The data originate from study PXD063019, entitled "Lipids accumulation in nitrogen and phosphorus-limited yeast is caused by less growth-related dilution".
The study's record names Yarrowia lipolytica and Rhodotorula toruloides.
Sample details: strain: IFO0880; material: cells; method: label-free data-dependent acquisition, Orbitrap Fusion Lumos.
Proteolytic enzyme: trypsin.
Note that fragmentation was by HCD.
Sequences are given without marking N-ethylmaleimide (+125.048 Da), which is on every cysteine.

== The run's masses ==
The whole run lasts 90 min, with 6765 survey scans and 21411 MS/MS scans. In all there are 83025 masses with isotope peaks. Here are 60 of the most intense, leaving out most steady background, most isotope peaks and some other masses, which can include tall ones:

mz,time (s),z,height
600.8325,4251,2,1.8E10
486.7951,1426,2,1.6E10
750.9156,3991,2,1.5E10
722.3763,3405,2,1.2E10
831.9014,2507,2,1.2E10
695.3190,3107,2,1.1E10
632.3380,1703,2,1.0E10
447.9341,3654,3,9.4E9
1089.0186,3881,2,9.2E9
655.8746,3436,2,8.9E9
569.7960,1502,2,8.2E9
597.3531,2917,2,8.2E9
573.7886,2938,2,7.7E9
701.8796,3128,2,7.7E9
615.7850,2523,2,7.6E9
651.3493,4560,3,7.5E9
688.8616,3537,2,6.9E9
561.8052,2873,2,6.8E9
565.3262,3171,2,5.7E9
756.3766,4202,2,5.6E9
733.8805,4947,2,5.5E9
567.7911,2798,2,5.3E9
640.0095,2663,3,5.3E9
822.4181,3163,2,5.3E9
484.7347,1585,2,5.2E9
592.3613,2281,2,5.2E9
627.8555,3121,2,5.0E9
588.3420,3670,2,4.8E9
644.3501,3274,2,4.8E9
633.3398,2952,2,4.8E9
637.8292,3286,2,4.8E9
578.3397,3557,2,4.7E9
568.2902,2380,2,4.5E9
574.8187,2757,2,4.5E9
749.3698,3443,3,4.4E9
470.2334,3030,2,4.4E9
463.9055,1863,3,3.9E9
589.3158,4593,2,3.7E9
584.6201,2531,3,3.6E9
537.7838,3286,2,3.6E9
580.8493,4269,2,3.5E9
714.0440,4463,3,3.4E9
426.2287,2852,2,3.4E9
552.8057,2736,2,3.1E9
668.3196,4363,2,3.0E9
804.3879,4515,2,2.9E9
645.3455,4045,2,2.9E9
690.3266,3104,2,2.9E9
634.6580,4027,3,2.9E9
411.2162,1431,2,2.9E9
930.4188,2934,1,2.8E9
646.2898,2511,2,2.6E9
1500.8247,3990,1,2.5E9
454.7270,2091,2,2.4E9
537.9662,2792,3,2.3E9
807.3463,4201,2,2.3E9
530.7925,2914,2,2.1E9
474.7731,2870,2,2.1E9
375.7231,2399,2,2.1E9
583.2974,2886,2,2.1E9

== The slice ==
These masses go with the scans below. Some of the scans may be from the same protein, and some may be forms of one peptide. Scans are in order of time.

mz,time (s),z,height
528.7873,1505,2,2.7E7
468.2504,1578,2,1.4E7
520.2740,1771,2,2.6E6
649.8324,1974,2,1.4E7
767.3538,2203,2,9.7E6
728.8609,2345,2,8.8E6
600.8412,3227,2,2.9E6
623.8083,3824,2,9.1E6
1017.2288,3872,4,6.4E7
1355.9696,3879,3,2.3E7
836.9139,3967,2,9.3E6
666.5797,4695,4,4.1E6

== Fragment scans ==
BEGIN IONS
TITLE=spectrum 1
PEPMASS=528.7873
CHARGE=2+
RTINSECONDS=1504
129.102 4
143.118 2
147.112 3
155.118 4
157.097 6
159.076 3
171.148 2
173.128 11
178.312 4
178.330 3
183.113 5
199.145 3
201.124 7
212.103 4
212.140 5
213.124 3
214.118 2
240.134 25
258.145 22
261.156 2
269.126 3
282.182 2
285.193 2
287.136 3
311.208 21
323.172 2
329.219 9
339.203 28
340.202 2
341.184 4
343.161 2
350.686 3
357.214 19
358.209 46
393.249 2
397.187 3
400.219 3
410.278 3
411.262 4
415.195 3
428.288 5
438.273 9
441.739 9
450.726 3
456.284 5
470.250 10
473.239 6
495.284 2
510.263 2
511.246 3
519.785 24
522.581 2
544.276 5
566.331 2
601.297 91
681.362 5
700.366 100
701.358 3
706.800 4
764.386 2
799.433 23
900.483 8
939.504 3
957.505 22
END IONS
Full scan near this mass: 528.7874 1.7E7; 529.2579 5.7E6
Labelled peaks: y1 147.112, y2 261.156, y3 358.209, y4 473.239, y5 544.276, y6 601.297, y7 700.366, y7++ 350.686, y8 799.433, y8++ 400.219, y9 900.483, y10 957.505, b2 157.097, b3 258.145, b4 357.214, b5 456.284, y3-H2O 340.202, y3-NH3 341.184, y9-H2O++ 441.739, y10-H2O 939.504, y10-H2O++ 470.250, b3-H2O 240.134, b4-H2O 339.203, b5-H2O 438.273, b7-H2O 566.331, b8-H2O 681.362, a2 129.102, a4 329.219, a5 428.288, precursor-H2O++ 519.785, internal GT 159.076, internal VV-CO 171.148, internal TV-CO 173.128, internal TV-H2O 183.113, internal VV 199.145, internal TV 201.124, internal PN 212.103, internal VGAD 343.161
Peptide call: VGTVVGADPNK
Conf.: very high, 99%
Competing matches: none close
Protein: Thioredoxin (FGENESH: predicted gene_1.491, A0A0K3C808)

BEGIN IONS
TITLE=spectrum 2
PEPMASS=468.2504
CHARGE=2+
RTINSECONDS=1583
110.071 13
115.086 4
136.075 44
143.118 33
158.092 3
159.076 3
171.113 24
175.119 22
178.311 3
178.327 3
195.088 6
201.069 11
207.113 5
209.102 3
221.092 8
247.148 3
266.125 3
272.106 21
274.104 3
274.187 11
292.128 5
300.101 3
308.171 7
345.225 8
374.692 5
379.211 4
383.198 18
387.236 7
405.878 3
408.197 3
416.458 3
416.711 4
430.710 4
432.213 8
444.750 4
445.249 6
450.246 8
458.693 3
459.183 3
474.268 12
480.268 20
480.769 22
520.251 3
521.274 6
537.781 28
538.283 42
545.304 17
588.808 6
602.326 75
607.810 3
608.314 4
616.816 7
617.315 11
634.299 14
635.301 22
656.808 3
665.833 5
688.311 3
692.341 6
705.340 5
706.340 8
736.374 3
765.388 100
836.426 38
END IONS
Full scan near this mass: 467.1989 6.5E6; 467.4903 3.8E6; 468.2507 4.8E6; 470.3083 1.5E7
Labelled peaks: y1 175.119, y2 274.187, y3 345.225, y4 474.268, y5 545.304, y6 602.326, y7 765.388, y7++ 383.198, y8 836.426, b2 171.113, y1-NH3 158.092, a2 143.118, internal YG 221.092, internal AYG 292.128, imm. Y 136.075
Peptide call: VAYGAEAVR
Conf.: very high, 99%
Competing matches: none close
Protein: Pyridoxamine 5'-phosphate oxidase putative domain-containing protein (AAT19DRAFT_11086, A0A2S9ZX68)

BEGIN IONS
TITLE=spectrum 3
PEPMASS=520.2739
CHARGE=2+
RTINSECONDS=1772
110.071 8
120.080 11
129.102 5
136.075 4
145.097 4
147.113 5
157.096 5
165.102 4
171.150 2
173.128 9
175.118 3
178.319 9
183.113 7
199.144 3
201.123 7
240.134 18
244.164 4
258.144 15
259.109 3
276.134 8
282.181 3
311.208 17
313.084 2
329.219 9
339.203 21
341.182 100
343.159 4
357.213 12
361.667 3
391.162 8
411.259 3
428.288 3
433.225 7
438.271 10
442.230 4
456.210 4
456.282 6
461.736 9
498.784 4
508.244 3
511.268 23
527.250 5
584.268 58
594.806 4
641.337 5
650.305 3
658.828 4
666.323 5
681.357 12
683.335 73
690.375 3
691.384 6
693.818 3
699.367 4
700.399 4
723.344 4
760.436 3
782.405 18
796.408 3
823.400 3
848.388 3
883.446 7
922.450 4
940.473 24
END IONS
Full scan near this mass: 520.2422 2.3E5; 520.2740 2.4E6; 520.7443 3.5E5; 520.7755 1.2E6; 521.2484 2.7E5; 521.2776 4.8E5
Compared with scan 1, this peptide measures about 17.03 Da lighter. The peaks in common include that scan's b2, b3, b4, b5 and y1. Moved by the same mass: that scan's y3 to 341.182, y4 to 456.210, y5 to 527.250, y6 to 584.268, y7 to 683.335.
Labelled peaks: y1 147.113, y3 341.182, y4 456.210, y5 527.250, y6 584.268, y7 683.335, y8 782.405, y9 883.446, y9++ 442.230, y10 940.473, b2 157.096, b3 258.144, b4 357.213, b5 456.282, b8 699.367, y9-H2O++ 433.225, y10-H2O++ 461.736, b3-H2O 240.134, b4-H2O 339.203, b5-H2O 438.271, b8-H2O 681.357, a2 129.102, a4 329.219, a5 428.288, precursor-H2O++ 511.268, internal VV-CO 171.150, internal TV-CO 173.128, internal TV-H2O 183.113, internal VV 199.144, internal TV 201.123, internal VGAD 343.159
Peptide call: VGTVVGADPN(-17.03)K
Conf.: moderate, 75%
Competing matches: anything else, very low, 25%
Protein: Thioredoxin (FGENESH: predicted gene_1.491, A0A0K3C808), if the peptide is right

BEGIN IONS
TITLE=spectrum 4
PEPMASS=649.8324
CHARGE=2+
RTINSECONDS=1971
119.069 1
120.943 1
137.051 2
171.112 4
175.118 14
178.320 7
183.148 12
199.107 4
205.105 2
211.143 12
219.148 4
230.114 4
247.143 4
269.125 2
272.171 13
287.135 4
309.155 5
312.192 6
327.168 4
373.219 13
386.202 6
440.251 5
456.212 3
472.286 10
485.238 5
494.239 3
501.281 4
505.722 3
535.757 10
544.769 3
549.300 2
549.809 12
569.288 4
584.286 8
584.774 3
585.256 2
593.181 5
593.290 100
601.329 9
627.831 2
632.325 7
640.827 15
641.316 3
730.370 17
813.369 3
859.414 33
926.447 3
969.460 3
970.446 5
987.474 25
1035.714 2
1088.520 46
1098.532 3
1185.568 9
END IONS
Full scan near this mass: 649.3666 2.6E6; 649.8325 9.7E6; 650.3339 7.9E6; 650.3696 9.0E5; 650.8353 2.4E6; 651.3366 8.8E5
Labelled peaks: y1 175.118, y2 272.171, y3 373.219, y4 472.286, y5 601.329, y6 730.370, y7 859.414, y8 987.474, y8++ 494.239, y9 1088.520, y9++ 544.769, y10 1185.568, y10++ 593.290, b2 211.143, b3 312.192, b4 440.251, b5 569.288, b8 926.447, y8-H2O 969.460, y8-NH3 970.446, y8-H2O++ 485.238, y9-H2O++ 535.757, y10-H2O++ 584.286, y10-NH3++ 584.774, a2 183.148, precursor-H2O++ 640.827, precursor-NH3++ 641.316, internal PT-CO 171.112, internal PT 199.107, internal TQ 230.114, internal PTQ-H2O 309.155, internal PTQ 327.168, internal PTQE 456.212
Peptide call: LPTQEEEVTPR
Conf.: very high, 99%
Competing matches: none close
Protein: CDC24 calponin (FGENESH: predicted gene_13.107, A0A0K3CT66)

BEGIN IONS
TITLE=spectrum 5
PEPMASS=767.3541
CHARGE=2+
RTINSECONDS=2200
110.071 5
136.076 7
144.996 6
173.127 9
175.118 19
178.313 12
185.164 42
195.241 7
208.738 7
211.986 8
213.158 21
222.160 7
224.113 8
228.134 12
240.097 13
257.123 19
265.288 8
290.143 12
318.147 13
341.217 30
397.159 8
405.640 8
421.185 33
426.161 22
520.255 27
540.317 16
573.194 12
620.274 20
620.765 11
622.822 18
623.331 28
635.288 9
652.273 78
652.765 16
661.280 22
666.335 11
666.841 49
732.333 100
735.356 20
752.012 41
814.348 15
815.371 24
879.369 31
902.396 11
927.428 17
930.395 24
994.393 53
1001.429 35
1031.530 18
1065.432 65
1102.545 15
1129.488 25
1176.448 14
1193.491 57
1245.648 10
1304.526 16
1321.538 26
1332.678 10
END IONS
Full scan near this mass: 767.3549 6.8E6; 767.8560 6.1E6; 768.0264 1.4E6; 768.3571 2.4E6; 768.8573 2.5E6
Labelled peaks: y1 175.118, y2 290.143, y3 421.185, y4 520.255, y5 635.288, y6 732.333, y7 879.369, y8 994.393, y9 1065.432, y10 1193.491, y11 1321.538, y11++ 661.280, b2 213.158, b3 341.217, b5 540.317, y7-CH4SO 815.371, y8-CH4SO 930.395, y9-CH4SO 1001.429, y10-CH4SO 1129.488, y10-NH3 1176.448, y11-NH3 1304.526, y11-H2O++ 652.273, y11-NH3++ 652.765, a2 185.164, precursor-CH4SO++ 735.356, internal VQ 228.134, internal QQ 257.123
Peptide call: IVQQADM(+15.99)PDVMDR
Conf.: very high, 99%
Competing matches: none close
Protein: RNA helicase (FGENESH: predicted gene_2.381, A0A0K3CDW2)

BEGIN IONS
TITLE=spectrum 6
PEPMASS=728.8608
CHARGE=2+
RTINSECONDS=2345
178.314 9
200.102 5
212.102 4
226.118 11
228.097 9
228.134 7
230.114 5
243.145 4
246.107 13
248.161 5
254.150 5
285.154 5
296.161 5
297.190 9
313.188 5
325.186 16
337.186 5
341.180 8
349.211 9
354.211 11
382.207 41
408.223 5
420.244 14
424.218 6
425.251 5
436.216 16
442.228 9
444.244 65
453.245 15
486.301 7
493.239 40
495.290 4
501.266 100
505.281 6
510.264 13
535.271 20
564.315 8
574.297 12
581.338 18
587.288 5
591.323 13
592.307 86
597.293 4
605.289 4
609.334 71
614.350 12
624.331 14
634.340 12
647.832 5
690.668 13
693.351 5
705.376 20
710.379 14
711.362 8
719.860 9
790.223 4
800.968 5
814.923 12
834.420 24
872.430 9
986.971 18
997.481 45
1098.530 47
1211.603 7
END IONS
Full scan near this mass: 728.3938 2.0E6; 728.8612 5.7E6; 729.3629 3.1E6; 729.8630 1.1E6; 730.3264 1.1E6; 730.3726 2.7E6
Labelled peaks: y2 248.161, y3 349.211, y4 420.244, y5 535.271, y6 634.340, y7 705.376, y8 834.420, y9 997.481, y10 1098.530, y11 1211.603, b3 246.107, y12-H2O++ 647.832, b3-H2O 228.097, b4-H2O 341.180, b5-H2O 442.228, b6-H2O 605.289, precursor-H2O++ 719.860
Peptide call: SGTLTYEAVDATTK
Conf.: very high, 99%
Competing matches: none close
Protein: Succinate--CoA ligase [ADP-forming] subunit alpha, mitochondrial (Rt10032_c07g3128, A0A511KFG5)

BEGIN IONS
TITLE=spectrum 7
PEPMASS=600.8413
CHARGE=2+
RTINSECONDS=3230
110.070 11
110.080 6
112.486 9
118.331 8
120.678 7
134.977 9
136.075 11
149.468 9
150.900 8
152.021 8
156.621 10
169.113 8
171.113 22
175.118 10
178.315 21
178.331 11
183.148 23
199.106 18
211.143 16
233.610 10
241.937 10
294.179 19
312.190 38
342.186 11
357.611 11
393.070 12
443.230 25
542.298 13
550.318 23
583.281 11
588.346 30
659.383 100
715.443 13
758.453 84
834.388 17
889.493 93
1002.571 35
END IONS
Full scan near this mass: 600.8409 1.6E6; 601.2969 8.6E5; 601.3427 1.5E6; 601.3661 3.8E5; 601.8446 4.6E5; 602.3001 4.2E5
Labelled peaks: y1 175.118, y6 588.346, y7 659.383, y8 758.453, y9 889.493, y10 1002.571, y11++ 550.318, b2 199.106, b3 312.190, b4 443.230, b5 542.298, b3-H2O 294.179, a2 171.113, internal PI-CO 183.148, internal PI 211.143, internal PIM 342.186
Peptide call: TPIMVATAVAAR
Conf.: very high, 99%
Competing matches: none close
Protein: RNA helicase (FGENESH: predicted gene_2.381, A0A0K3CDW2)

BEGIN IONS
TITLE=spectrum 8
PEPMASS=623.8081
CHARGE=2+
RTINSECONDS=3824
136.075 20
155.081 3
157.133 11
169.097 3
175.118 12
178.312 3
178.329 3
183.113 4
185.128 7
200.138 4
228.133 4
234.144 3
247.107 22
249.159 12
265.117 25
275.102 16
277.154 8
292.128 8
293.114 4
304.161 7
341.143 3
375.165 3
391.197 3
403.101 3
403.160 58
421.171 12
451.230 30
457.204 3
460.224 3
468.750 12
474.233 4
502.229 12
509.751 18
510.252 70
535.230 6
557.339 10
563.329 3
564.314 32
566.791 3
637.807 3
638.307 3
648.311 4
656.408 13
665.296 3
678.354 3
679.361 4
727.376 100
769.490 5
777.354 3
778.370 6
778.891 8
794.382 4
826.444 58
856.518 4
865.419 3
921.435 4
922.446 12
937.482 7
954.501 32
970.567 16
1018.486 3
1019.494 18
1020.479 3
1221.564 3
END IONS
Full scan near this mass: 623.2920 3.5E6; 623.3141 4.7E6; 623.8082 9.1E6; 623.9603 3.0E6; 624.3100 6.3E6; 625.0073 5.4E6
Labelled peaks: y1 175.118, y2 304.161, y3 451.230, y4 564.314, y5 727.376, y6 826.444, y7 954.501, b2 293.114, b3 421.171, y7-NH3 937.482, y7-H2O++ 468.750, b2-H2O 275.102, b3-H2O 403.160, b4-H2O 502.229, b5-H2O 665.296, b6-H2O 778.370, a2 265.117, internal YL-CO 249.159, internal YL 277.154, internal YQ 292.128, internal YQV 391.197, imm. Y 136.075
Peptide call: EYQVYLFER
Conf.: very high, 99%
Competing matches: none close
Protein: CDC24 calponin (FGENESH: predicted gene_13.107, A0A0K3CT66)
Likely co-fragmented peptide: GGLPGADDLFQR (2+, m/z 623.31): b3 228.133, y4 563.329, y5 678.354, y8 921.435

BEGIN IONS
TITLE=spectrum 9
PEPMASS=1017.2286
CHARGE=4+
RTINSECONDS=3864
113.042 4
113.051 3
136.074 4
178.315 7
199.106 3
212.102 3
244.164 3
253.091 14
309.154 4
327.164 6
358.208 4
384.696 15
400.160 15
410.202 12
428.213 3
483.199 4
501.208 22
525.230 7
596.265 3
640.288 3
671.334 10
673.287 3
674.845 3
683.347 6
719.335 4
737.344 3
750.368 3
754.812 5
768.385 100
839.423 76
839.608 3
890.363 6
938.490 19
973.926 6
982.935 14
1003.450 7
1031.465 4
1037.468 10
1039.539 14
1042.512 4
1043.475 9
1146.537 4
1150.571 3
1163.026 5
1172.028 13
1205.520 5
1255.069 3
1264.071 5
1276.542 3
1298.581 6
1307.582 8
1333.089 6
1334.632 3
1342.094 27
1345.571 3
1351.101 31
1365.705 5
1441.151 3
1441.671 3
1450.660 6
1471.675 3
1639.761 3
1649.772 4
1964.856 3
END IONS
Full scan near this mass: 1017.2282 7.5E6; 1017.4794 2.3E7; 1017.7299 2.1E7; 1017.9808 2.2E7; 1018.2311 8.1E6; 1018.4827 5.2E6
Labelled peaks: y2 244.164, y3 358.208, y6 671.334, y7 768.385, y7++ 384.696, y8 839.423, y9 938.490, y10 1039.539, y13 1365.705, y13++ 683.347, b2 253.091, b3 400.160, b4 501.208, b7 890.363, b8 1003.450, b11 1276.542, b17 1964.856, b17++ 982.935, b18++ 1031.465, b21++ 1172.028, b23++ 1264.071, b24++ 1307.582, b25++ 1351.101, b29+++ 1043.475, b31++ 1649.772, y6-H2O++ 327.164, y7-H2O 750.368, y11-NH3 1150.571, y13-NH3++ 674.845, y21-H2O++ 1042.512, b4-H2O 483.199, b12-H2O 1345.571, b12-H2O++ 673.287, b13-H2O++ 754.812, b17-H2O++ 973.926, b21-H2O++ 1163.026, b23-H2O++ 1255.069, b24-H2O++ 1298.581, b25-H2O++ 1342.094, b27-H2O++ 1441.151, internal TP 199.106, internal NP 212.102, internal PTQT 428.213, internal PPSEN 525.230, imm. Y 136.074
Peptide call: DHFTPYELSDASYLSTHPPPSPSSSPTQTVAPPSENPK
Conf.: very high, 99%
Competing matches: none close
Protein: Pyridoxamine 5'-phosphate oxidase putative domain-containing protein (AAT19DRAFT_11086, A0A2S9ZX68)

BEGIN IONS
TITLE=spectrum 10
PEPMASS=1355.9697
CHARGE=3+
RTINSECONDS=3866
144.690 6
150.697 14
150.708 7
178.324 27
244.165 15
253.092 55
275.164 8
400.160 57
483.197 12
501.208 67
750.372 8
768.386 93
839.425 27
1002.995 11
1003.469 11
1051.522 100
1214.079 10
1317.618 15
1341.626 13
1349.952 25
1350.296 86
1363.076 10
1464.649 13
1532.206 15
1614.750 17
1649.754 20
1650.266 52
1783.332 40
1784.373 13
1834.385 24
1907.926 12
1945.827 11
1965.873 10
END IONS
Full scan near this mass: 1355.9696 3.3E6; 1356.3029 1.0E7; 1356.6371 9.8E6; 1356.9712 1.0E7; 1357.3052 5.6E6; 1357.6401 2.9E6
Same neutral mass as scan 9, in a different charge state and at about the same time. The peaks in common include scan 9's b2, b3, b4, b31++, y2, y7 and y8.
Labelled peaks: y2 244.165, y7 768.386, y8 839.425, y19 1907.926, y20++ 1002.995, y21++ 1051.522, y24++ 1214.079, y30++ 1532.206, y34++ 1783.332, y37+++ 1317.618, b2 253.092, b3 400.160, b4 501.208, b31++ 1649.754, y7-H2O 750.372, b4-H2O 483.197, precursor-H2O+++ 1349.952, precursor-NH3+++ 1350.296, b31++ iso1 1650.266
Peptide call: DHFTPYELSDASYLSTHPPPSPSSSPTQTVAPPSENPK
Conf.: high, 90%
Competing matches: none close
Protein: Pyridoxamine 5'-phosphate oxidase putative domain-containing protein (AAT19DRAFT_11086, A0A2S9ZX68)

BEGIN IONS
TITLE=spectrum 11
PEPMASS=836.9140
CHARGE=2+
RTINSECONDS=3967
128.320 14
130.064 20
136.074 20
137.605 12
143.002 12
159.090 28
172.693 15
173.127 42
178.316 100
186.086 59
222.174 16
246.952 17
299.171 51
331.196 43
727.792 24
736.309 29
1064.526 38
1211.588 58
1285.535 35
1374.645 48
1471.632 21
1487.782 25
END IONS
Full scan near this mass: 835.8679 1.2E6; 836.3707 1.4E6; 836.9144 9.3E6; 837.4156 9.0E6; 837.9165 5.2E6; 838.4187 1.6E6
Labelled peaks: y3 331.196, y9 1064.526, y10 1211.588, y11 1374.645, b2 186.086, b3 299.171, imm. Y 136.074
Peptide call: GQLYFEQLEYAPSK
Conf.: high, 90%
Competing matches: none close
Protein: Set1 complex component ash2 (FGENESH: predicted gene_12.189, A0A0K3CMG4)

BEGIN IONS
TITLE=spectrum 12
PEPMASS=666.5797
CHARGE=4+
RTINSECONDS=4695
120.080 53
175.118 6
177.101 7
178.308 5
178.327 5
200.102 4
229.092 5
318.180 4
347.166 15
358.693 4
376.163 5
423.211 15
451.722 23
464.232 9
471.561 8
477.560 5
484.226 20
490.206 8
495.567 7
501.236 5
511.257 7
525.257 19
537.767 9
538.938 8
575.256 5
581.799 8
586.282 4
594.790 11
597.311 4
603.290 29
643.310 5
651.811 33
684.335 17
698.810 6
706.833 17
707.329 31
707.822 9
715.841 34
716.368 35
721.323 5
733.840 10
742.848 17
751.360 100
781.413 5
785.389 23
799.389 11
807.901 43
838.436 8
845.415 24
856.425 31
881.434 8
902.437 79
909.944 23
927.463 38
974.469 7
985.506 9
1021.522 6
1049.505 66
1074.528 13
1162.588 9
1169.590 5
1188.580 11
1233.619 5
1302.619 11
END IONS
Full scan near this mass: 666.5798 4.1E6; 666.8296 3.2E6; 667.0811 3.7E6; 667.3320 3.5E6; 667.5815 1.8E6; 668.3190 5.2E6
Labelled peaks: y1 175.118, y3 347.166, y4 484.226, y5 597.311, y6 684.335, y7 785.389, y8 856.425, y9 927.463, y9++ 464.232, y10 1074.528, y10++ 537.767, y11 1188.580, y11++ 594.790, y12 1302.619, y12++ 651.811, y13++ 715.841, y13+++ 477.560, y14++ 751.360, y14+++ 501.236, y15++ 807.901, y15+++ 538.938, y16++ 881.434, y17++ 909.944, y18++ 974.469, b4 490.206, b5 603.290, b6 716.368, b6++ 358.693, b7 845.415, b7++ 423.211, b8 902.437, b8++ 451.722, b9 1049.505, b9++ 525.257, b10 1162.588, b10++ 581.799, b11 1233.619, y11-NH3++ 586.282, y13-H2O++ 706.833, y13-NH3++ 707.329, y14-NH3++ 742.848, y15-NH3++ 799.389, b7-CH4SO 781.413, b8-CH4SO 838.436, b9-CH4SO 985.506, internal AQ 200.102, internal NN 229.092, internal GFL 318.180, internal NNF 376.163, imm. F 120.080
Peptide call: RM(+15.99)ADLLEGFLAQNNFAATSIHGDR
Conf.: very high, 99%
Competing matches: none close
Protein: RNA helicase (FGENESH: predicted gene_2.381, A0A0K3CDW2)

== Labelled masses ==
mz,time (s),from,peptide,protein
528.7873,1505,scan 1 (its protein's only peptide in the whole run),VGTVVGADPNK,Thioredoxin (A0A0K3C808) (rests on one peptide)
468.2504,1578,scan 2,VAYGAEAVR,Pyridoxamine 5'-phosphate oxidase putative domain-containing protein (A0A2S9ZX68)
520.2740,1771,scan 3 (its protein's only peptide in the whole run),VGTVVGADPN(-17.03)K (uncertain),"Thioredoxin (A0A0K3C808), if the peptide is right (rests on one peptide)"
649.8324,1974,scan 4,LPTQEEEVTPR,CDC24 calponin (A0A0K3CT66)
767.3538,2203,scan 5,IVQQADM(+15.99)PDVMDR,RNA helicase (A0A0K3CDW2)
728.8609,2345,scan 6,SGTLTYEAVDATTK,"Succinate--CoA ligase [ADP-forming] subunit alpha, mitochondrial (A0A511KFG5)"
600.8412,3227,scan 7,TPIMVATAVAAR,RNA helicase (A0A0K3CDW2)
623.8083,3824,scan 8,EYQVYLFER,CDC24 calponin (A0A0K3CT66)
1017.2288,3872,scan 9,DHFTPYELSDASYLSTHPPPSPSSSPTQTVAPPSENPK,Pyridoxamine 5'-phosphate oxidase putative domain-containing protein (A0A2S9ZX68)
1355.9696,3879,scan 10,DHFTPYELSDASYLSTHPPPSPSSSPTQTVAPPSENPK,Pyridoxamine 5'-phosphate oxidase putative domain-containing protein (A0A2S9ZX68)
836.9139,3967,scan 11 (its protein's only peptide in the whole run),GQLYFEQLEYAPSK,Set1 complex component ash2 (A0A0K3CMG4) (rests on one peptide)
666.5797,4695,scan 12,RM(+15.99)ADLLEGFLAQNNFAATSIHGDR,RNA helicase (A0A0K3CDW2)

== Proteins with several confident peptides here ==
- Scans 2, 9 and 10: 2 peptides of Pyridoxamine 5'-phosphate oxidase putative domain-containing protein (AAT19DRAFT_11086, A0A2S9ZX68). These scans cover residues 158-195 and 236-244 of its 297 residues.
- Scans 4 and 8: 2 peptides of CDC24 calponin (FGENESH: predicted gene_13.107, A0A0K3CT66). These scans cover residues 516-524 and 854-864 of its 1099 residues.
- Scans 5, 7 and 12: 3 peptides of RNA helicase (FGENESH: predicted gene_2.381, A0A0K3CDW2). These scans cover residues 358-370, 446-469 and 486-497 of its 659 residues.